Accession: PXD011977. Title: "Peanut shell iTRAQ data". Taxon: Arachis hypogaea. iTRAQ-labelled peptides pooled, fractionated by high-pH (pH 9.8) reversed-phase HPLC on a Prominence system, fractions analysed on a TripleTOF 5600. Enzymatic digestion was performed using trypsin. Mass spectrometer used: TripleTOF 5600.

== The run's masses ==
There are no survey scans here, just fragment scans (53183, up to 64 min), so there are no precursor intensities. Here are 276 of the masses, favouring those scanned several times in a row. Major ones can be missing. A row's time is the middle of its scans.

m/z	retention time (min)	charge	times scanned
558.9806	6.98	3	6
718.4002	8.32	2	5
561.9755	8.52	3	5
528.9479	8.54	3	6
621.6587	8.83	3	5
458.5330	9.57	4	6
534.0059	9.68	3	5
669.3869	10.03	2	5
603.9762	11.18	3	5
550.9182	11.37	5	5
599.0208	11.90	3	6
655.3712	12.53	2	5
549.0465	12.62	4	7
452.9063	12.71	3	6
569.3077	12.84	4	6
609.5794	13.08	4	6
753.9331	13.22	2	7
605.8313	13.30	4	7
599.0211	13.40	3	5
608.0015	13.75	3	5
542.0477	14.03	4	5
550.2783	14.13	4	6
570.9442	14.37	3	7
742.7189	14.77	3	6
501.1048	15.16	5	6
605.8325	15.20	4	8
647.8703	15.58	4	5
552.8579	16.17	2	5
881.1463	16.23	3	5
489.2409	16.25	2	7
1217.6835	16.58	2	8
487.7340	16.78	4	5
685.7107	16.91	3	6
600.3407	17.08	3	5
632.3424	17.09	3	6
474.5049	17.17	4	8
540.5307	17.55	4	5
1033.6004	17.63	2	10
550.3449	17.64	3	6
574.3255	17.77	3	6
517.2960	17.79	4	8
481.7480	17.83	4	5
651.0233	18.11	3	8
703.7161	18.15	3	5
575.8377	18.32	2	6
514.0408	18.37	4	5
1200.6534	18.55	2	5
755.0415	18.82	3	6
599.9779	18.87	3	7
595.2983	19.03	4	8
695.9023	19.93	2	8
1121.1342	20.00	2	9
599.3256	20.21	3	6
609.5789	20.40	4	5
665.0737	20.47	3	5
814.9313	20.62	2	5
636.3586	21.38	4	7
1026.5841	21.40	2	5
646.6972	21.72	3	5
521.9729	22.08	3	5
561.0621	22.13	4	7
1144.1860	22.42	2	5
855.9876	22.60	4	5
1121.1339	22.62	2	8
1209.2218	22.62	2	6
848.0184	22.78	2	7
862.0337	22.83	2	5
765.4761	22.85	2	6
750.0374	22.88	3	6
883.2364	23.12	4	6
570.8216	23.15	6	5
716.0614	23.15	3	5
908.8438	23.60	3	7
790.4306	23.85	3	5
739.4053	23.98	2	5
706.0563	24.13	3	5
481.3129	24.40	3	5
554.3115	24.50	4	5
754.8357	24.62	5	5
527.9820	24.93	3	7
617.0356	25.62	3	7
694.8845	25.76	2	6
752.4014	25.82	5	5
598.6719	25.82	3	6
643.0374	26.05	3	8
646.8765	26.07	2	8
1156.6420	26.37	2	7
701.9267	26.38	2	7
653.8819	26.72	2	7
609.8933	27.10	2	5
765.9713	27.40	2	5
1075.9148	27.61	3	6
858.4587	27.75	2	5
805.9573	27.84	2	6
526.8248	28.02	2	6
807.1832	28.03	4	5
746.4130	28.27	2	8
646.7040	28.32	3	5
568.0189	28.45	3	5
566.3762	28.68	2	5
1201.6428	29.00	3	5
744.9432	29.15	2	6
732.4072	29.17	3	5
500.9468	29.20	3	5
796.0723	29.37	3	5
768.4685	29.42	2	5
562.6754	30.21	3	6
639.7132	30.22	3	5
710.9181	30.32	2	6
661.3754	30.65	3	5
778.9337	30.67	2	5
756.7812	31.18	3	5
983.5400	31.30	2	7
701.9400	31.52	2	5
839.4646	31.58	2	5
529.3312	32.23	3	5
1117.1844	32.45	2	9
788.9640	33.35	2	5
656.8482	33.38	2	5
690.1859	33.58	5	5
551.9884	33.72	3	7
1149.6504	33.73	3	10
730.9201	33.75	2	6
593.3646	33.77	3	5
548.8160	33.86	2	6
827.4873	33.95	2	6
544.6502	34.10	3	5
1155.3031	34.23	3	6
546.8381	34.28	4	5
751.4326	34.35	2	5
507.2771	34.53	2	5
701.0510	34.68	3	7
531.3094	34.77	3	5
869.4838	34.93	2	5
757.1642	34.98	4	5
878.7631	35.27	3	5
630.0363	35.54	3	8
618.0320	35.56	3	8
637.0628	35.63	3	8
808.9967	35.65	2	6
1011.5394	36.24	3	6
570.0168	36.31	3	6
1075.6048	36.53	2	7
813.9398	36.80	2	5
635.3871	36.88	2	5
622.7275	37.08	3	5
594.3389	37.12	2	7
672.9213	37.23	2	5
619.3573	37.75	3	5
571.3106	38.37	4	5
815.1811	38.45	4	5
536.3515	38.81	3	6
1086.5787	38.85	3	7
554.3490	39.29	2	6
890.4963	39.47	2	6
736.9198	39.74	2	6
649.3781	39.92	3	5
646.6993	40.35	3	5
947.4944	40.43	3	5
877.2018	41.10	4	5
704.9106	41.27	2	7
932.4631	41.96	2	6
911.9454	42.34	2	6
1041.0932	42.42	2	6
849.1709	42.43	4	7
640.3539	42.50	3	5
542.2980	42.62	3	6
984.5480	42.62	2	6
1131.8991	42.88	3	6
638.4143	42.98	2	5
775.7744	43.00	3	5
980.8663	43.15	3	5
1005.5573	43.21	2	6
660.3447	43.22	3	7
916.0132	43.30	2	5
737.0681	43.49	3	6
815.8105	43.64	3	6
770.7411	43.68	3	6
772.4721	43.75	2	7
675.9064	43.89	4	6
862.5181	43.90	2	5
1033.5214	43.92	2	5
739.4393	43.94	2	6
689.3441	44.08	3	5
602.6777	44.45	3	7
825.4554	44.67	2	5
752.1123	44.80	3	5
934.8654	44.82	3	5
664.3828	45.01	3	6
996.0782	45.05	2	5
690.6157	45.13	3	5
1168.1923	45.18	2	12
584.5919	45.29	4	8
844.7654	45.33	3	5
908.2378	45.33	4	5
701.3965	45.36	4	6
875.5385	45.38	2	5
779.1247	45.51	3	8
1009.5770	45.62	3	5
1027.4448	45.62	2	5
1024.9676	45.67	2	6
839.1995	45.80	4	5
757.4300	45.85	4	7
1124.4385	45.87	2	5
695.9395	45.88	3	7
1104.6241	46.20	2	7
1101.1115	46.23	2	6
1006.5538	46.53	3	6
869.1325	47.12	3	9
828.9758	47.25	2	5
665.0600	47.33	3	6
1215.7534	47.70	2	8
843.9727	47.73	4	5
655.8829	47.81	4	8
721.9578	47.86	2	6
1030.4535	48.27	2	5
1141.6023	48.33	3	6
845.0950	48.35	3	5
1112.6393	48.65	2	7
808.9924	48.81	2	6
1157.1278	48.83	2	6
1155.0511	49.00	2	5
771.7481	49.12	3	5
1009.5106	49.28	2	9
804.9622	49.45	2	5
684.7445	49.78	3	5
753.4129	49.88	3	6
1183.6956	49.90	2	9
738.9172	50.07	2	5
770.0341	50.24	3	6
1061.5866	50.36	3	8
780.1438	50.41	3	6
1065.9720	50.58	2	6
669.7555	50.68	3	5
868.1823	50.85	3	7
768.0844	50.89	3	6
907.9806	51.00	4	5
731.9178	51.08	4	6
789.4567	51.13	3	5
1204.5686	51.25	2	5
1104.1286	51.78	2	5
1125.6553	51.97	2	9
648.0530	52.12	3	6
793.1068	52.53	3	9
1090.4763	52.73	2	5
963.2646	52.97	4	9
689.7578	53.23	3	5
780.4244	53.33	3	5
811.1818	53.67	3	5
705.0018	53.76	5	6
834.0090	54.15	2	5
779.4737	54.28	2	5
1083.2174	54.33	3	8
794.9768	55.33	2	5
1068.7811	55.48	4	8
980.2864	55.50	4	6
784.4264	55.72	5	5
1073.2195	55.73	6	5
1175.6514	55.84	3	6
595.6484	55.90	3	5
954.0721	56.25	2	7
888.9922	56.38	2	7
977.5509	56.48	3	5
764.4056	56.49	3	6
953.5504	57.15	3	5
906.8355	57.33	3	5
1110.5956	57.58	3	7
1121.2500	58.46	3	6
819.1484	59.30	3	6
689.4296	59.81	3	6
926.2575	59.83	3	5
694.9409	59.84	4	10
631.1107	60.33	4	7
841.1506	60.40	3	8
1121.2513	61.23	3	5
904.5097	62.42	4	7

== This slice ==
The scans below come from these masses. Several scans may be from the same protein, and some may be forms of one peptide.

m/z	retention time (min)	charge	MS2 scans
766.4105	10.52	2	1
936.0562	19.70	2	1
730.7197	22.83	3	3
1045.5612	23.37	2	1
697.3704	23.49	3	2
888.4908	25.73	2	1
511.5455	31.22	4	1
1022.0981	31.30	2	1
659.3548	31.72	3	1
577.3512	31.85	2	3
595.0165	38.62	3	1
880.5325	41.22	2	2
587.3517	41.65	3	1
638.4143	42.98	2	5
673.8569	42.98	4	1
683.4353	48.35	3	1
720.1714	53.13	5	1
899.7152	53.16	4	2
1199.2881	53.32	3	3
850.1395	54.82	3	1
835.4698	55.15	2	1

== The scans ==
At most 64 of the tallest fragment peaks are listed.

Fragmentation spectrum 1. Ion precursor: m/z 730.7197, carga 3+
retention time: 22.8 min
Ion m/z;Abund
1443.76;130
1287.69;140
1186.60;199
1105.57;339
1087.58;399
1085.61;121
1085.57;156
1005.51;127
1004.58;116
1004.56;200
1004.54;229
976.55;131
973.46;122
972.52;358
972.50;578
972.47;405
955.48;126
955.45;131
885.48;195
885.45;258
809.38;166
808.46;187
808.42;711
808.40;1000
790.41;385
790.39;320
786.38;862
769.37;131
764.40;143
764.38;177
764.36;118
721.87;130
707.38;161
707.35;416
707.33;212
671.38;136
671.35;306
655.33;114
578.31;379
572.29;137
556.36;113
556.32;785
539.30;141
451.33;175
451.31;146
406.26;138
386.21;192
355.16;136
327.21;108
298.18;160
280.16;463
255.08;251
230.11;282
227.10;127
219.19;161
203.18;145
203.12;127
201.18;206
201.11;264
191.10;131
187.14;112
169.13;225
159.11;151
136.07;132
Ions assigned:
m/z 386.21: y3
m/z 556.32: y5
m/z 671.35: y6
m/z 786.38: y7
m/z 885.45: y8
m/z 972.47: y9
m/z 1085.57: y10
m/z 1186.60: y11
m/z 406.26: b1
m/z 578.31: b3
m/z 707.35: b4
m/z 808.40: b5
m/z 1105.57: b8
m/z 955.45: y9-NH3
m/z 790.39: b5-H2O
m/z 1287.69: b10-H2O
m/z 972.50: b16-NH3(2+)
m/z 298.18: int(TPV)
Putative peptide: [+304.2054]-TGDETPVTISVDDGIRPN
Match confidence: 0.99
Lower-ranked matches: none
Protein: acetyl-CoA C-acyltransferase (PKT, A0A0R4UXQ1)

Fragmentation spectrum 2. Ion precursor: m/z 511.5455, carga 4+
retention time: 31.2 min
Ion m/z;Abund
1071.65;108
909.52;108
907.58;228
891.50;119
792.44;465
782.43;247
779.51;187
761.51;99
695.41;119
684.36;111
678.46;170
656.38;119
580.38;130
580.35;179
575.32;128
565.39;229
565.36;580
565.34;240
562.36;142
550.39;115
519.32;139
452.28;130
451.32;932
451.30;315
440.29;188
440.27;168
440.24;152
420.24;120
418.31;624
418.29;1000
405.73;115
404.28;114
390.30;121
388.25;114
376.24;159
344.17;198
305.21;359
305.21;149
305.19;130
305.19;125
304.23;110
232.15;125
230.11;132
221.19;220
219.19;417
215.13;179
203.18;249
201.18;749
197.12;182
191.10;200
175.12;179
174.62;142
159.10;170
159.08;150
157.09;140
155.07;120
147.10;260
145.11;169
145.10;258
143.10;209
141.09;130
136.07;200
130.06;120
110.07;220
Ions assigned:
m/z 451.32: y1
m/z 580.35: y2
m/z 782.43: y4
m/z 440.24: y5(2+)
m/z 565.36: b2
m/z 678.46: b3
m/z 779.51: b4
m/z 562.36: y2-H2O
m/z 390.30: a1
m/z 305.21: cleaved tag
Putative peptide: [+304.2054]-LFLTQLSGPSDEK[+304.2054]
Match confidence: 0.99
Lower-ranked matches: none
Protein: SMP-30/Gluconolactonase/LRE-like region domain-containing protein (Ahy_B09g096037, A0A444XHY4)

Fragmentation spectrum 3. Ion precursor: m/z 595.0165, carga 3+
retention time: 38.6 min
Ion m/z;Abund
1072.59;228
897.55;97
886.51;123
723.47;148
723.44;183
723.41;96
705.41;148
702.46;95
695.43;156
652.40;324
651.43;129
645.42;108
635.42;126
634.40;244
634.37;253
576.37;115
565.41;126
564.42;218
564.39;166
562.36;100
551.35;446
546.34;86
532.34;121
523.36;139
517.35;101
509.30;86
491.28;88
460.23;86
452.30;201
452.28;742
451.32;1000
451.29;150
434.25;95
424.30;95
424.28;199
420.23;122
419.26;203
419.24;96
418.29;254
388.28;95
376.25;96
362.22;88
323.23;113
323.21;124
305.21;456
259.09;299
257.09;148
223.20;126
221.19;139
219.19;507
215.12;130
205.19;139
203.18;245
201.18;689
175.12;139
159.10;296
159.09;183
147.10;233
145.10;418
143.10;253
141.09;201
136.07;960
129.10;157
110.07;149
Ions assigned:
m/z 451.32: y1
m/z 564.39: y2
m/z 897.55: y5
m/z 452.28: b1
m/z 551.35: b2
m/z 652.40: b3
m/z 723.44: b4
m/z 886.51: b5
m/z 634.40: b3-H2O
m/z 424.28: a1
m/z 523.36: a2
Putative peptide: [+304.2054]-FVTAYGEFLK[+304.2054]
Match confidence: 0.99
Lower-ranked matches: none
Protein: glycerate dehydrogenase (DS421_19g670680, A0A6B9VGE8)

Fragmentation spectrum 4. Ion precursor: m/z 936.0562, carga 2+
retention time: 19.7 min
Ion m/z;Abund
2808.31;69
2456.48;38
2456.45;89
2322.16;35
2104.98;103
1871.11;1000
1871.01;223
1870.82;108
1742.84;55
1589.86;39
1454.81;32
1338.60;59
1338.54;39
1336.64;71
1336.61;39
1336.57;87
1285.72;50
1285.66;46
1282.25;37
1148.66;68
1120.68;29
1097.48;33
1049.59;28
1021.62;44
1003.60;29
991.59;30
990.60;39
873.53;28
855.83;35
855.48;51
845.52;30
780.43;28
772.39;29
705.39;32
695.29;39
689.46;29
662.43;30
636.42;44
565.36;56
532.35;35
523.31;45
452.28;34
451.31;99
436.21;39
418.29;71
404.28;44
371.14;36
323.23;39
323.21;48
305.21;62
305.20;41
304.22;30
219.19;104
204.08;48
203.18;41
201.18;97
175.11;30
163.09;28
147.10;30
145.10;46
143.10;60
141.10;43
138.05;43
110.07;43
Ions assigned:
m/z 451.31: y1
m/z 565.36: y2
m/z 1049.59: y7
m/z 1148.66: y8
m/z 452.28: b1
m/z 523.31: b2
m/z 305.21: cleaved tag
Putative peptide: [+304.2054]-FAISVTATNPNK[+304.2054]
Match confidence: 0.90
Lower-ranked matches: none
Protein: Late embryogenesis abundant protein LEA-2 subgroup domain-containing protein (Ahy_A08g038956, A0A445BV04)

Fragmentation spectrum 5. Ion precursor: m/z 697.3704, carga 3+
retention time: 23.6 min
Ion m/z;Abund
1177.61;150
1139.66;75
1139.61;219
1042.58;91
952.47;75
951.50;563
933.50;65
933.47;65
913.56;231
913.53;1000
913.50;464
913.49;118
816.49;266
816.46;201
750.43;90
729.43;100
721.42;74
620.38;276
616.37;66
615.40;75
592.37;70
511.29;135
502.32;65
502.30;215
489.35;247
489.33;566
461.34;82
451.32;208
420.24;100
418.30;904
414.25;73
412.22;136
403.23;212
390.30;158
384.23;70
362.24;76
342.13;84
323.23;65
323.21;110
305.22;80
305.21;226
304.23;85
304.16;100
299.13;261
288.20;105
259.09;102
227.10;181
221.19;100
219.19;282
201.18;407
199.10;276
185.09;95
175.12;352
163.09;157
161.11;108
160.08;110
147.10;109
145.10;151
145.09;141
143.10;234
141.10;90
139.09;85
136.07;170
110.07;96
Ions assigned:
m/z 304.16: y2
m/z 403.23: y3
m/z 502.30: y4
m/z 729.43: y6
m/z 816.46: y7
m/z 913.50: y8
m/z 1139.61: y10
m/z 418.30: b1
m/z 489.33: b2
m/z 620.38: b3
m/z 933.47: b6-H2O
m/z 390.30: a1
m/z 461.34: a2
m/z 592.37: a3
m/z 299.13: int(PSN)
m/z 412.22: int(PSNL)
m/z 511.29: int(PSNLV)
Putative peptide: [+304.2054]-IAMESDPEPSNLVVER
Match confidence: 0.99
Lower-ranked matches: none
Protein: Proton pump-interactor (Ahy_A10g046850, A0A445B0V3)

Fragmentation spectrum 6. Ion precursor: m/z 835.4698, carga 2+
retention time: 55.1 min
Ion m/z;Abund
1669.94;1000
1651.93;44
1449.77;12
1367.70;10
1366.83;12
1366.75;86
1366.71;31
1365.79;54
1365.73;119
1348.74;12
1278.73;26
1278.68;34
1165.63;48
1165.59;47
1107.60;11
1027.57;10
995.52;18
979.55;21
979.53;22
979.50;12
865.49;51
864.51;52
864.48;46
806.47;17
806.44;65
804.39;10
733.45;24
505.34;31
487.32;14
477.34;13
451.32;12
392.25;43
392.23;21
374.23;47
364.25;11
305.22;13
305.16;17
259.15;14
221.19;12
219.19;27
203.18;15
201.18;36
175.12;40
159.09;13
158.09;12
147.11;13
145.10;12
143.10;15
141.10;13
Ions assigned:
m/z 175.12: y1
m/z 733.45: y6
m/z 864.48: y7
m/z 979.50: y8
m/z 1165.59: y9
m/z 1278.68: y10
m/z 392.25: b1
m/z 505.34: b2
m/z 806.44: b4
m/z 1107.60: b7
m/z 1348.74: b9
m/z 158.09: y1-NH3
m/z 305.16: y2-NH3
m/z 487.32: b2-H2O
m/z 364.25: a1
m/z 477.34: a2
m/z 305.22: cleaved tag
Putative peptide: [+304.2054]-SLWDMGLQLFR
Match confidence: 0.99
Lower-ranked matches: none
Protein: Cullin-4 (Ahy_A10g051327, A0A445BCE6)

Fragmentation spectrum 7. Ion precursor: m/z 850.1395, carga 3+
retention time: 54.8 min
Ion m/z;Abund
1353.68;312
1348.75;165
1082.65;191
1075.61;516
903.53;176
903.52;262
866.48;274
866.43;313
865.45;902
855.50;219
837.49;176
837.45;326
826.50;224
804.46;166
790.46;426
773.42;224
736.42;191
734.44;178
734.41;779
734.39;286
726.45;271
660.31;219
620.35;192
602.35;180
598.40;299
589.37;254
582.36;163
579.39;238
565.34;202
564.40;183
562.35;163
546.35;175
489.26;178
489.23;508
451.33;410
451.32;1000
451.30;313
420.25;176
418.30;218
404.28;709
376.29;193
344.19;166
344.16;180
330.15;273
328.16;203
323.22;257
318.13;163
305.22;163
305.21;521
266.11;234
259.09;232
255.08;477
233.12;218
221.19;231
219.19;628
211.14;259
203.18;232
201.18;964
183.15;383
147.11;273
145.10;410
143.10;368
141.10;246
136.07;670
Ions assigned:
m/z 451.32: y1
m/z 579.39: y2
m/z 726.45: y3
m/z 855.50: y4
m/z 404.28: b1
m/z 620.35: b3
m/z 734.41: b4
m/z 865.45: b5
m/z 1075.61: b7
m/z 1353.68: b9
m/z 562.35: y2-NH3
m/z 837.49: y4-H2O
m/z 602.35: b3-H2O
m/z 376.29: a1
m/z 837.45: a5
Putative peptide: [+304.2054]-VSENMPLYDILNEFQK[+304.2054]
Match confidence: 0.99
Lower-ranked matches: none
Protein: CNNM transmembrane domain-containing protein (Ahy_A07g034457, A0A445CBV0)

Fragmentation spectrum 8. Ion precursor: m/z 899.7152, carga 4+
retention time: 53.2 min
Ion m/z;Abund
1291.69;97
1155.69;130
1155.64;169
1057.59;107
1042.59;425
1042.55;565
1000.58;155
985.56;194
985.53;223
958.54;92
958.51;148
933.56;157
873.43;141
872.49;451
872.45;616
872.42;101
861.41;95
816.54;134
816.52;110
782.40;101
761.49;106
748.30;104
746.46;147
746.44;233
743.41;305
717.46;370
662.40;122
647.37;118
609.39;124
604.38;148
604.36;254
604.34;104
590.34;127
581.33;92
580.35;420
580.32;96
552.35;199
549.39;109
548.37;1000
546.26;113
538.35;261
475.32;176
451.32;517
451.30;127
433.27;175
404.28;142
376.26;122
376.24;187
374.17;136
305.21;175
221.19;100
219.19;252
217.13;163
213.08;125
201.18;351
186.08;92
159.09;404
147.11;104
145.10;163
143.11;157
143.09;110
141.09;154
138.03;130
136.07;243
Ions assigned:
m/z 451.32: y1
m/z 548.37: y2
m/z 761.49: y4
m/z 1291.69: y9
m/z 376.24: b1
m/z 433.27: b2
m/z 580.35: b3
m/z 743.41: b4
m/z 872.45: b5
m/z 985.53: b6
m/z 1042.55: b7
m/z 1155.64: b8
m/z 552.35: a3
Putative peptide: [+304.2054]-AGFYEIGIGAGLESMSTNAMGWDGDVNPK[+304.2054]
Match confidence: 0.90
Lower-ranked matches: none
Protein: acetyl-CoA C-acyltransferase (PKT, A0A0R4UXQ1)

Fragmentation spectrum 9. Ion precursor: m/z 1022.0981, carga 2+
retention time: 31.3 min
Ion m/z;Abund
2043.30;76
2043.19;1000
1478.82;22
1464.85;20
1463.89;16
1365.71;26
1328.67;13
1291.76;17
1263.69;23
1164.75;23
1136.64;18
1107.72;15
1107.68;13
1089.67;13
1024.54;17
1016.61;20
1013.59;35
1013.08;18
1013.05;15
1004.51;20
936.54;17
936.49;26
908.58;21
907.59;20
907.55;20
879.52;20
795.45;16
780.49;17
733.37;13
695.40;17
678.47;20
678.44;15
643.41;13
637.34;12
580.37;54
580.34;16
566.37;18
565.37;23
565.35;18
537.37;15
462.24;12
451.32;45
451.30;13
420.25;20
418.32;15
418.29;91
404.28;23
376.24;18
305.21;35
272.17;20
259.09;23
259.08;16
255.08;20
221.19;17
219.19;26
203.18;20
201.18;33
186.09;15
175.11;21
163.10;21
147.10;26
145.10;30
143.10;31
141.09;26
Ions assigned:
m/z 451.32: y1
m/z 580.37: y2
m/z 936.49: y6
m/z 1365.71: y10
m/z 1478.82: y11
m/z 418.29: b1
m/z 565.37: b2
m/z 678.44: b3
m/z 907.55: b5
m/z 1107.68: b7
m/z 1089.67: b7-H2O
m/z 537.37: a2
m/z 1013.08: p-H2O(2+)
m/z 1013.59: p-NH3(2+)
m/z 305.21: cleaved tag
Putative peptide: [+304.2054]-LFLTQLSGPSDEK[+304.2054]
Match confidence: 0.99
Lower-ranked matches: none
Protein: SMP-30/Gluconolactonase/LRE-like region domain-containing protein (Ahy_B09g096037, A0A444XHY4)

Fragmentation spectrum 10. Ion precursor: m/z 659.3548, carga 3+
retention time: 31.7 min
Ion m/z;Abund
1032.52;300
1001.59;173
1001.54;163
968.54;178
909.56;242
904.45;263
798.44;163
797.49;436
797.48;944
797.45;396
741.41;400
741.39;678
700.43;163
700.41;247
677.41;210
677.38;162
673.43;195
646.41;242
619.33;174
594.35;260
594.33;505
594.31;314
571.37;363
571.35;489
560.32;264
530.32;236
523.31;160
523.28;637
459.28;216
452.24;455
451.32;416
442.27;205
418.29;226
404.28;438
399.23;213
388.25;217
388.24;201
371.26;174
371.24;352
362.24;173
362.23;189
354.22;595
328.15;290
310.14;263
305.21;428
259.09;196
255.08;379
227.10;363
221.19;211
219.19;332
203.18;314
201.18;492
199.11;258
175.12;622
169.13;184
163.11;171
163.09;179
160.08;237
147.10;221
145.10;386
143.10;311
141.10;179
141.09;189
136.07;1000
Ions assigned:
m/z 371.24: y3
m/z 571.35: y5
m/z 700.41: y6
m/z 797.45: y7
m/z 399.23: y7(2+)
m/z 1001.54: y9
m/z 452.24: b1
m/z 523.28: b2
m/z 594.33: b3
m/z 741.39: b4
m/z 904.45: b5
m/z 1032.52: b7
m/z 354.22: y3-NH3
m/z 530.32: b3-CH4SO
Putative peptide: [+304.2054]-M[+15.9949]AAFYAGFPETVPVR
Match confidence: 0.99
Lower-ranked matches: none
Protein: acetyl-CoA C-acyltransferase (PKT, A0A0R4UXQ1)

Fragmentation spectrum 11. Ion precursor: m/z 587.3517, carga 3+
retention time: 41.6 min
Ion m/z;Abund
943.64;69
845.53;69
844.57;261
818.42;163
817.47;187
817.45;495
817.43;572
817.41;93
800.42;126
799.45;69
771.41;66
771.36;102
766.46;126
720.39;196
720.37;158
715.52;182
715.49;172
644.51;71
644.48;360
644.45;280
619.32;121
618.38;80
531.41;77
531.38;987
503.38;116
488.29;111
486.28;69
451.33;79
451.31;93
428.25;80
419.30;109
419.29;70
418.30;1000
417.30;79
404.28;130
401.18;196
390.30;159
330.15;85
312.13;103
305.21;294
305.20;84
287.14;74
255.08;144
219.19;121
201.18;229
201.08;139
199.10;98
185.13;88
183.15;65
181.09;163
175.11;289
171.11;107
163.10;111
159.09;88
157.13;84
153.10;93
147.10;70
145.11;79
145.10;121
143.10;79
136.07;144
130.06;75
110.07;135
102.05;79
Ions assigned:
m/z 488.29: y4
m/z 619.32: y5
m/z 720.37: y6
m/z 817.43: y7
m/z 418.30: b1
m/z 531.38: b2
m/z 644.45: b3
m/z 715.49: b4
m/z 287.14: y2-NH3
m/z 390.30: a1
m/z 330.15: int(PTM)
m/z 401.18: int(PTMA)
m/z 305.21: cleaved tag
Putative peptide: [+304.2054]-ILIAEVPTMAIER
Match confidence: 0.99
Lower-ranked matches: none
Protein: DNA-directed RNA polymerases I and III subunit RPAC1 (Ahy_B09g096217, A0A444XJ82)

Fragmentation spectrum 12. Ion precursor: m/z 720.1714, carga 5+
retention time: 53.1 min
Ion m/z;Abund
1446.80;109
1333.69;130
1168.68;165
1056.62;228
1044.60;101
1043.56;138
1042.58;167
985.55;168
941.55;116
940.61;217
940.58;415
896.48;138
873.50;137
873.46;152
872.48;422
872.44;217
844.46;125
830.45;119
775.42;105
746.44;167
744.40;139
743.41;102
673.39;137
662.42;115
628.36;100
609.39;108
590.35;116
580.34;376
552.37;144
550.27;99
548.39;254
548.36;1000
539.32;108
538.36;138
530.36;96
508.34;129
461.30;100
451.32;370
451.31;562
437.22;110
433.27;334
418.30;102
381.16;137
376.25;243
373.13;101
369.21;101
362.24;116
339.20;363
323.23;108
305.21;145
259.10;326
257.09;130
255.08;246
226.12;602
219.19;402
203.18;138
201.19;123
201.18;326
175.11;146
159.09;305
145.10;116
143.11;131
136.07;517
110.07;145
Ions assigned:
m/z 451.32: y1
m/z 548.36: y2
m/z 662.42: y3
m/z 376.25: b1
m/z 433.27: b2
m/z 580.34: b3
m/z 743.41: b4
m/z 872.44: b5
m/z 985.55: b6
m/z 1042.58: b7
m/z 530.36: y2-H2O
m/z 844.46: a5
m/z 305.21: cleaved tag
Putative peptide: [+304.2054]-AGFYEIGIGAGLESMSTNAMGWDGDVNPK[+304.2054] as its M+1 isotope
Match confidence: 0.75
Lower-ranked matches: [+304.2054]-AGFYEIGIGAGLESMSTN[+0.9840]AMGWDGDVNPK[+304.2054] (0.15)
The 1 Da shift has two readings: isotope or deamidation.
Protein: acetyl-CoA C-acyltransferase (PKT, A0A0R4UXQ1)

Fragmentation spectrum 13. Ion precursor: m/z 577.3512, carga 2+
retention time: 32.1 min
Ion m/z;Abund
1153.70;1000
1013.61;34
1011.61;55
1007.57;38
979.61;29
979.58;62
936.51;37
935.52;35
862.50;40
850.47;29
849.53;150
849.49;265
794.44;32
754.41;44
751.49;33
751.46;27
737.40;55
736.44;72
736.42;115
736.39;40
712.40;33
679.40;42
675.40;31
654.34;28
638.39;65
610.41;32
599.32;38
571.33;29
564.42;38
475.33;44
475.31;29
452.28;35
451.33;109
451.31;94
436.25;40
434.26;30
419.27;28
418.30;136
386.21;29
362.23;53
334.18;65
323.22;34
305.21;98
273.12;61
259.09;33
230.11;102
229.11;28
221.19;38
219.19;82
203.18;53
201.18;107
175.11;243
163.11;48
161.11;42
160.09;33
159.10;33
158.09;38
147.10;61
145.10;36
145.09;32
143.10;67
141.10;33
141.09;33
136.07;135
Ions assigned:
m/z 736.39: y6
m/z 418.30: b1
m/z 475.31: b2
m/z 638.39: b3
m/z 751.46: b4
m/z 979.58: b6
m/z 273.12: y2-NH3
Putative peptide: [+304.2054]-IGYLLDR
Match confidence: 0.90
Lower-ranked matches: none
Protein: Acyl-coenzyme A oxidase (Ahy_A03g015158, A0A445DZS7)

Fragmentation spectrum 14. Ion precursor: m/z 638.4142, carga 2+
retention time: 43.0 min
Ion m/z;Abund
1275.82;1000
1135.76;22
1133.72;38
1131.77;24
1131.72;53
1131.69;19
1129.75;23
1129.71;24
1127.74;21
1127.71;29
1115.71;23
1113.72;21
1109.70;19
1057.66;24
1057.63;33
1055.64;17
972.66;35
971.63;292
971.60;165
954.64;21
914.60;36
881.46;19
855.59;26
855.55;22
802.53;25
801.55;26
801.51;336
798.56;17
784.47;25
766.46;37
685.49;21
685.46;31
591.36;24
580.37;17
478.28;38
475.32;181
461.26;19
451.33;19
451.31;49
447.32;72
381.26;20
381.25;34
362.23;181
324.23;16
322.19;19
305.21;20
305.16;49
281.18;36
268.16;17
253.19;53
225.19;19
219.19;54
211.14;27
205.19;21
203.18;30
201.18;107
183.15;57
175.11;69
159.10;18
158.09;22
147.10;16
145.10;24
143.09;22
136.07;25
Ions assigned:
m/z 322.19: y2
m/z 478.28: y4
m/z 591.36: y5
m/z 801.51: y7
m/z 914.60: y8
m/z 362.23: b1
m/z 475.32: b2
m/z 685.46: b4
m/z 855.55: b6
m/z 954.64: b7
m/z 305.16: y2-NH3
m/z 461.26: y4-NH3
m/z 784.47: y7-NH3
m/z 447.32: a2
m/z 1275.82: p
m/z 324.23: int(LPI)
m/z 381.25: int(PILG)
Putative peptide: [+304.2054]-GLPILGVFR
Match confidence: 0.99
Lower-ranked matches: none
Protein: acetyl-CoA C-acyltransferase (PKT, A0A0R4UXQ1)

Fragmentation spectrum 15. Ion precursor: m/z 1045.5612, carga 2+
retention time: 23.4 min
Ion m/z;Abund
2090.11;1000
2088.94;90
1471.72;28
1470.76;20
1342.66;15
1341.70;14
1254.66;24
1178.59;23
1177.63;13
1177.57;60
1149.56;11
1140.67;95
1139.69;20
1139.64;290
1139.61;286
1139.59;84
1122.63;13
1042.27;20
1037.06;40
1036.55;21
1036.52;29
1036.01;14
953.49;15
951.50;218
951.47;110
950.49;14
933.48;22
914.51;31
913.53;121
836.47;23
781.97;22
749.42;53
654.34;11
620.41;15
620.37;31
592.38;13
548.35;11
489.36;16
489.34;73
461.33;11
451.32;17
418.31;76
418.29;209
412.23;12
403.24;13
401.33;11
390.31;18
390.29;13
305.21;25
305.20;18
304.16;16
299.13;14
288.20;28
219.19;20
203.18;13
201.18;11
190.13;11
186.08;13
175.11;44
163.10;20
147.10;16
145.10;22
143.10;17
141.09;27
Same neutral mass as scan 5, at another charge and at about the same time. Shared peaks include that scan's b1, b2, b3, y2 and y10.
Ions assigned:
m/z 304.16: y2
m/z 1139.61: y10
m/z 418.29: b1
m/z 489.34: b2
m/z 620.37: b3
m/z 749.42: b4
m/z 951.47: b6
m/z 1177.57: b8
m/z 933.48: b6-H2O
m/z 592.38: a3
m/z 1036.52: p-H2O(2+)
m/z 305.21: cleaved tag
Putative peptide: [+304.2054]-IAMESDPEPSNLVVER
Match confidence: 0.90
Lower-ranked matches: none
Protein: Proton pump-interactor (Ahy_A10g046850, A0A445B0V3)

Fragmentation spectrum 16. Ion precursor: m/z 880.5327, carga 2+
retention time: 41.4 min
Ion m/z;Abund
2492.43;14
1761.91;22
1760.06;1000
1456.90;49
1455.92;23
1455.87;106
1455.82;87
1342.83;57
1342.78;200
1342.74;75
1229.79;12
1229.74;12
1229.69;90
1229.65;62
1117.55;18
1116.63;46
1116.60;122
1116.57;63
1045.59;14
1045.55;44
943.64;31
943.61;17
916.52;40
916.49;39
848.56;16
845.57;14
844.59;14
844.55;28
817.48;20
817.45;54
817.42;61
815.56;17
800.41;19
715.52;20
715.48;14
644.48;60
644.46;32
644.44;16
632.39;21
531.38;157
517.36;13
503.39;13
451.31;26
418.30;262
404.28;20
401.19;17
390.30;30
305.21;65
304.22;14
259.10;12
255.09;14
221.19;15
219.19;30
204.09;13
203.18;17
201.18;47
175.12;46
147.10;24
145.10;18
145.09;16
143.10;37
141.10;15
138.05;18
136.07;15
The same neutral mass as scan 11, in a different charge state and at about the same time. Recurring here: that scan's b1, b2, b3 and y7.
Ions assigned:
m/z 175.12: y1
m/z 817.42: y7
m/z 916.49: y8
m/z 1045.55: y9
m/z 1116.57: y10
m/z 1229.65: y11
m/z 1342.74: y12
m/z 418.30: b1
m/z 531.38: b2
m/z 644.46: b3
m/z 844.55: b5
m/z 943.61: b6
m/z 1456.90: b11
m/z 800.41: y7-NH3
m/z 390.30: a1
m/z 503.39: a2
Putative peptide: [+304.2054]-ILIAEVPTMAIER
Match confidence: 0.99
Lower-ranked matches: none
Protein: DNA-directed RNA polymerases I and III subunit RPAC1 (Ahy_B09g096217, A0A444XJ82)

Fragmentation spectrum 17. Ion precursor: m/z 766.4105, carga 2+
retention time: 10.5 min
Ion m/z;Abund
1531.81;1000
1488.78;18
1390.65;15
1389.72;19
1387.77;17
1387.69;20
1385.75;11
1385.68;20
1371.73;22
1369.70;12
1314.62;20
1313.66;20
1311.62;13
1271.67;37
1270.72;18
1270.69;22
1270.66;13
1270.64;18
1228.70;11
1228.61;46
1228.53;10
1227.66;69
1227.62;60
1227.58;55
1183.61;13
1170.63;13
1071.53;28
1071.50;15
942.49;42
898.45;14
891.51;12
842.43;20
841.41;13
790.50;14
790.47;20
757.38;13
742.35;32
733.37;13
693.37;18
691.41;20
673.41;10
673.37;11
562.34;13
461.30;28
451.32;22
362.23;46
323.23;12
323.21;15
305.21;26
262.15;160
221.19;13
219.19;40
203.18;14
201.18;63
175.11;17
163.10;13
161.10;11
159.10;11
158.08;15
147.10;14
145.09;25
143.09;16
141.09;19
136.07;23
Ions assigned:
m/z 262.15: y2
m/z 841.41: y7
m/z 1071.50: y9
m/z 362.23: b1
m/z 461.30: b2
m/z 790.47: b5
m/z 891.51: b6
m/z 1270.64: b9
m/z 673.37: b4-H2O
m/z 562.34: a3
m/z 757.38: p-H2O(2+)
Putative peptide: [+304.2054]-GVETVTTYDSR
Match confidence: 0.90
Lower-ranked matches: none
Protein: Acyl-coenzyme A oxidase (Ahy_A03g015158, A0A445DZS7)

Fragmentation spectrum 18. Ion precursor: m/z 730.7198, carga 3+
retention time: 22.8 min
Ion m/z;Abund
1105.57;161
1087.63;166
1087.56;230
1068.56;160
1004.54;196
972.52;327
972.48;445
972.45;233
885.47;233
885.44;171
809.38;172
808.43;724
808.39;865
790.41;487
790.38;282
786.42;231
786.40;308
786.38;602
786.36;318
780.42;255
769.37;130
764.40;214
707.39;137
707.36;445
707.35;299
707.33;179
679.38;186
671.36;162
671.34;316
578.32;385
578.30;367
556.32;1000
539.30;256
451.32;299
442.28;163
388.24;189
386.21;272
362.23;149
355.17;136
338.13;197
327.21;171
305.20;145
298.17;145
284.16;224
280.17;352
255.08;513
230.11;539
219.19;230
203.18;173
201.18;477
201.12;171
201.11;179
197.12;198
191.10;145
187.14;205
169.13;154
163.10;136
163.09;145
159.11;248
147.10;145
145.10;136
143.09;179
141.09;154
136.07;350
Same precursor as scan 1 and at about the same time. Recurring here: scan 1's b5, b8, y3, y5, y6, y7, y8 and y9.
Ions assigned:
m/z 386.21: y3
m/z 556.32: y5
m/z 671.34: y6
m/z 786.38: y7
m/z 885.44: y8
m/z 972.48: y9
m/z 578.32: b3
m/z 707.35: b4
m/z 808.39: b5
m/z 1105.57: b8
m/z 539.30: y5-NH3
m/z 790.38: b5-H2O
m/z 1087.56: b8-H2O
m/z 280.17: int(TPV-H2O)
m/z 298.17: int(TPV)
m/z 327.21: int(GIR)
Putative peptide: [+304.2054]-TGDETPVTISVDDGIRPN
Match confidence: 0.99
Lower-ranked matches: none
Protein: acetyl-CoA C-acyltransferase (PKT, A0A0R4UXQ1)

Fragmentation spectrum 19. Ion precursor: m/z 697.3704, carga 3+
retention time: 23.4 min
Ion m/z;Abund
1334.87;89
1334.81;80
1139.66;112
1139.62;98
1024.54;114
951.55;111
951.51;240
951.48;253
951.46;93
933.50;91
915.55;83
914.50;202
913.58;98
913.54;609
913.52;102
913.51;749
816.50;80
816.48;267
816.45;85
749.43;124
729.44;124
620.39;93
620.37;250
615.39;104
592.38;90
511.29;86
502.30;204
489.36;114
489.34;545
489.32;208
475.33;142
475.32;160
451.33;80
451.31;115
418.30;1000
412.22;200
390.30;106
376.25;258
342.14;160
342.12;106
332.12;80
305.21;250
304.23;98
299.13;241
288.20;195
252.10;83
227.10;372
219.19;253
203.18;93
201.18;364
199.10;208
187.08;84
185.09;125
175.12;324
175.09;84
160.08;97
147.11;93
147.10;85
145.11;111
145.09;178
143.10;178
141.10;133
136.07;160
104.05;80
Same precursor as scan 5 and at about the same time. The peaks in common include scan 5's b1, b2, b3, y4, y6, y7, y8 and y10.
Ions assigned:
m/z 502.30: y4
m/z 615.39: y5
m/z 729.44: y6
m/z 816.45: y7
m/z 913.51: y8
m/z 1139.62: y10
m/z 418.30: b1
m/z 489.34: b2
m/z 620.37: b3
m/z 749.43: b4
m/z 951.48: b6
m/z 1024.54: y9-H2O
m/z 390.30: a1
m/z 592.38: a3
m/z 299.13: int(PSN)
m/z 412.22: int(PSNL)
m/z 511.29: int(PSNLV)
Putative peptide: [+304.2054]-IAMESDPEPSNLVVER
Match confidence: 0.99
Lower-ranked matches: none
Protein: Proton pump-interactor (Ahy_A10g046850, A0A445B0V3)

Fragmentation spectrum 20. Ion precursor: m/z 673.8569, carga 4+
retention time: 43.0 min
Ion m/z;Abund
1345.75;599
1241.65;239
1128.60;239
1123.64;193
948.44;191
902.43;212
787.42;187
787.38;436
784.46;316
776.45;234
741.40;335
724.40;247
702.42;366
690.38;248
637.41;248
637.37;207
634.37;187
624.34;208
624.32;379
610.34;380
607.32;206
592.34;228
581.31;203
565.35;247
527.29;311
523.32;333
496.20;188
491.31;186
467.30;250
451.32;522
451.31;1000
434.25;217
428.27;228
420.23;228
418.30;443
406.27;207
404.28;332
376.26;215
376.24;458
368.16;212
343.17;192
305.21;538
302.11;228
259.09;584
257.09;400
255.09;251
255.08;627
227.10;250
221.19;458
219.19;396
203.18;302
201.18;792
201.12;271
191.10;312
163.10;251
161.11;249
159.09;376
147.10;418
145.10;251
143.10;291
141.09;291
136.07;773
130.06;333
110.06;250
Ions assigned:
m/z 624.32: y5
m/z 787.38: y6
m/z 1128.60: y9
m/z 1241.65: y10
m/z 376.24: b1
m/z 523.32: b2
m/z 610.34: b3
m/z 741.40: b4
m/z 592.34: b3-H2O
Putative peptide: [+304.2054]-AFSMTPN[+0.9840]GPEILLLDYPSHQR as its M+1 isotope
Match confidence: 0.70
Lower-ranked matches: [+304.2054]-AFSMTPNGPEILLLDYPSHQR as its M+2 isotope (0.10)
The 1 Da shift has two readings: isotope or deamidation.
Protein: Acyl-coenzyme A oxidase (Ahy_A03g015158, A0A445DZS7), if the peptide is right

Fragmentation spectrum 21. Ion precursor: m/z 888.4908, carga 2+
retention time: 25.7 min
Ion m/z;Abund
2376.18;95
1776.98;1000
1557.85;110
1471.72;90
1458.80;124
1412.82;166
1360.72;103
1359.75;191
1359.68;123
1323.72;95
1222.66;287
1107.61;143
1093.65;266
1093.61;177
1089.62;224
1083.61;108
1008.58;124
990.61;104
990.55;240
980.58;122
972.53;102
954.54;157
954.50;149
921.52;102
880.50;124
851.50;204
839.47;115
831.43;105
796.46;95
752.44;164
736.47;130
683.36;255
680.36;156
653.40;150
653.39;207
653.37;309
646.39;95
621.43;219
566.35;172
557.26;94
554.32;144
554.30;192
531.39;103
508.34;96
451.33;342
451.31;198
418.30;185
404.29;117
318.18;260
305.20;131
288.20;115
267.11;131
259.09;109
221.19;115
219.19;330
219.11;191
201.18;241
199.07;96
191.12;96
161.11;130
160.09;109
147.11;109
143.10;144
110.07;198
Ions assigned:
m/z 508.34: y2
m/z 621.43: y3
m/z 1093.61: y7
m/z 1222.66: y8
m/z 1359.68: y9
m/z 680.36: y9(2+)
m/z 1458.80: y10
m/z 1557.85: y11
m/z 318.18: b3
m/z 554.30: b5
m/z 683.36: b6
m/z 191.12: a2
Putative peptide: AFVVHELEDDLGK[+304.2054]
Match confidence: 0.99
Lower-ranked matches: none
Protein: Superoxide dismutase [Cu-Zn] (Ahy_A03g016970, A0A445E4U2)

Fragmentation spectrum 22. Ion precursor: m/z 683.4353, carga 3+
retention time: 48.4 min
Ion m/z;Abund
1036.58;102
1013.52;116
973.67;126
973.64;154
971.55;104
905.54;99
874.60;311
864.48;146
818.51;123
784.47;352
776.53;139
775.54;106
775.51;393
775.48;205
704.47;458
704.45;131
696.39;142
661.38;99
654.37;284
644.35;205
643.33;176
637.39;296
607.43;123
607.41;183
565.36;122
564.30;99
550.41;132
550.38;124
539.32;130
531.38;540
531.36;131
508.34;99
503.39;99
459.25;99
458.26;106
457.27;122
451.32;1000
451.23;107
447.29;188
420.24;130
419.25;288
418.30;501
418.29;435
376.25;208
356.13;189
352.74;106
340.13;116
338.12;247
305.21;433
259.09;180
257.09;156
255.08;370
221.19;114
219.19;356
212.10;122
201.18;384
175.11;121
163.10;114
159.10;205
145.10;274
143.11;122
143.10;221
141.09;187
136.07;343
Ions assigned:
m/z 451.32: y1
m/z 550.38: y2
m/z 607.41: y3
m/z 704.45: y4
m/z 352.74: y4(2+)
m/z 818.51: y5
m/z 637.39: y10(2+)
m/z 418.30: b1
m/z 531.38: b2
m/z 775.51: b4
m/z 973.64: b6
m/z 503.39: a2
Putative peptide: [+304.2054]-ILPFVVSGLNPGVK[+304.2054]
Match confidence: 0.99
Lower-ranked matches: none
Protein: BP28 C-terminal domain-containing protein (Ahy_B07g088659, A0A444YF36)

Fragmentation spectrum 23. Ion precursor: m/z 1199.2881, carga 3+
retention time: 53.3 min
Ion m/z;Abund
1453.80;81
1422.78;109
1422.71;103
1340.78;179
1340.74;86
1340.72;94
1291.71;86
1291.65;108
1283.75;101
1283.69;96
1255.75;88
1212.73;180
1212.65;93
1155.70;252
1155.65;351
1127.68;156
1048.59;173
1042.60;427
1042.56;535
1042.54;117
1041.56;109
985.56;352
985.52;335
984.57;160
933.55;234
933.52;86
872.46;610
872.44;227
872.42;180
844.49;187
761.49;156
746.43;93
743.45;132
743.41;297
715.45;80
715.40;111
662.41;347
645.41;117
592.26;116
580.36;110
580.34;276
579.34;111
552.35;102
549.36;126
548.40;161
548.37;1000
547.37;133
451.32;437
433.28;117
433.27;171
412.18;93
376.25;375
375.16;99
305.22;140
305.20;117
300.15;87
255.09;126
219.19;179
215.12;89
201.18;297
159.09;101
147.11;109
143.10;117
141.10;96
Same neutral mass as scan 8, at another charge and at about the same time. The peaks in common include scan 8's b4, b5, b6, b7, b8, y1, y2 and y4.
Ions assigned:
m/z 451.32: y1
m/z 548.37: y2
m/z 662.41: y3
m/z 761.49: y4
m/z 933.52: y6
m/z 1291.65: y9
m/z 1422.71: y10
m/z 376.25: b1
m/z 433.27: b2
m/z 580.34: b3
m/z 743.41: b4
m/z 872.44: b5
m/z 985.52: b6
m/z 1042.56: b7
m/z 1155.65: b8
m/z 1212.65: b9
m/z 1283.69: b10
m/z 1340.72: b11
m/z 1453.80: b12
m/z 552.35: a3
Putative peptide: [+304.2054]-AGFYEIGIGAGLESMSTNAMGWDGDVNPK[+304.2054]
Match confidence: 0.99
Lower-ranked matches: none
Protein: acetyl-CoA C-acyltransferase (PKT, A0A0R4UXQ1)

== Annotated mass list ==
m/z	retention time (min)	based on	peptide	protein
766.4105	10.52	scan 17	[+304.2054]-GVETVTTYDSR	Acyl-coenzyme A oxidase (A0A445DZS7)
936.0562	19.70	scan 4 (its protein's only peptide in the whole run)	[+304.2054]-FAISVTATNPNK[+304.2054]	Late embryogenesis abundant protein LEA-2 subgroup domain-containing protein (A0A445BV04) (rests on one peptide)
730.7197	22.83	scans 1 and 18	[+304.2054]-TGDETPVTISVDDGIRPN	PKT
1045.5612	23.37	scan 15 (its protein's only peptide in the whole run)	[+304.2054]-IAMESDPEPSNLVVER	Proton pump-interactor (A0A445B0V3) (rests on one peptide)
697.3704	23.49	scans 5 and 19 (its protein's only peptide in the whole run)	[+304.2054]-IAMESDPEPSNLVVER	Proton pump-interactor (A0A445B0V3) (rests on one peptide)
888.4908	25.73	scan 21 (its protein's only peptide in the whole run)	AFVVHELEDDLGK[+304.2054]	Superoxide dismutase [Cu-Zn] (A0A445E4U2) (rests on one peptide)
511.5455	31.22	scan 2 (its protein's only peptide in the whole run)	[+304.2054]-LFLTQLSGPSDEK[+304.2054]	SMP-30/Gluconolactonase/LRE-like region domain-containing protein (A0A444XHY4) (rests on one peptide)
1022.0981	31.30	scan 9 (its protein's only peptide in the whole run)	[+304.2054]-LFLTQLSGPSDEK[+304.2054]	SMP-30/Gluconolactonase/LRE-like region domain-containing protein (A0A444XHY4) (rests on one peptide)
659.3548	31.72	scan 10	[+304.2054]-M[+15.9949]AAFYAGFPETVPVR	PKT
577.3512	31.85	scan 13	[+304.2054]-IGYLLDR	Acyl-coenzyme A oxidase (A0A445DZS7)
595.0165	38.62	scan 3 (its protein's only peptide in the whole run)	[+304.2054]-FVTAYGEFLK[+304.2054]	glycerate dehydrogenase (A0A6B9VGE8) (rests on one peptide)
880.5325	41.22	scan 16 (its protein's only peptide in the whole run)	[+304.2054]-ILIAEVPTMAIER	DNA-directed RNA polymerases I and III subunit RPAC1 (A0A444XJ82) (rests on one peptide)
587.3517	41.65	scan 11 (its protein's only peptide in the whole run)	[+304.2054]-ILIAEVPTMAIER	DNA-directed RNA polymerases I and III subunit RPAC1 (A0A444XJ82) (rests on one peptide)
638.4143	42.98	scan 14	[+304.2054]-GLPILGVFR	PKT
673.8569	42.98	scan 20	[+304.2054]-AFSMTPN[+0.9840]GPEILLLDYPSHQR as its M+1 isotope (uncertain)	Acyl-coenzyme A oxidase (A0A445DZS7), if the peptide is right
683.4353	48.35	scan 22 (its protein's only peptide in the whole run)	[+304.2054]-ILPFVVSGLNPGVK[+304.2054]	BP28 C-terminal domain-containing protein (A0A444YF36) (rests on one peptide)
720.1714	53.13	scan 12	[+304.2054]-AGFYEIGIGAGLESMSTNAMGWDGDVNPK[+304.2054] as its M+1 isotope (uncertain)	PKT
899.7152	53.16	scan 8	[+304.2054]-AGFYEIGIGAGLESMSTNAMGWDGDVNPK[+304.2054]	PKT
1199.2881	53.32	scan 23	[+304.2054]-AGFYEIGIGAGLESMSTNAMGWDGDVNPK[+304.2054]	PKT
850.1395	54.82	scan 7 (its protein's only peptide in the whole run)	[+304.2054]-VSENMPLYDILNEFQK[+304.2054]	CNNM transmembrane domain-containing protein (A0A445CBV0) (rests on one peptide)
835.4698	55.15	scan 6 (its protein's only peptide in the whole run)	[+304.2054]-SLWDMGLQLFR	Cullin-4 (A0A445BCE6) (rests on one peptide)

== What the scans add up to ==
- Scans 1, 8, 10, 12, 14, 18 and 23: 4 peptides of acetyl-CoA C-acyltransferase (PKT, A0A0R4UXQ1). These scans cover residues 119-133, 155-183, 251-268 and 314-322 of its 463 residues.
- Scans 13 and 17: 2 peptides of Acyl-coenzyme A oxidase (Ahy_A03g015158, A0A445DZS7). These scans cover residues 111-117 and 202-212 of its 680 residues. Scan 20 may belong here too.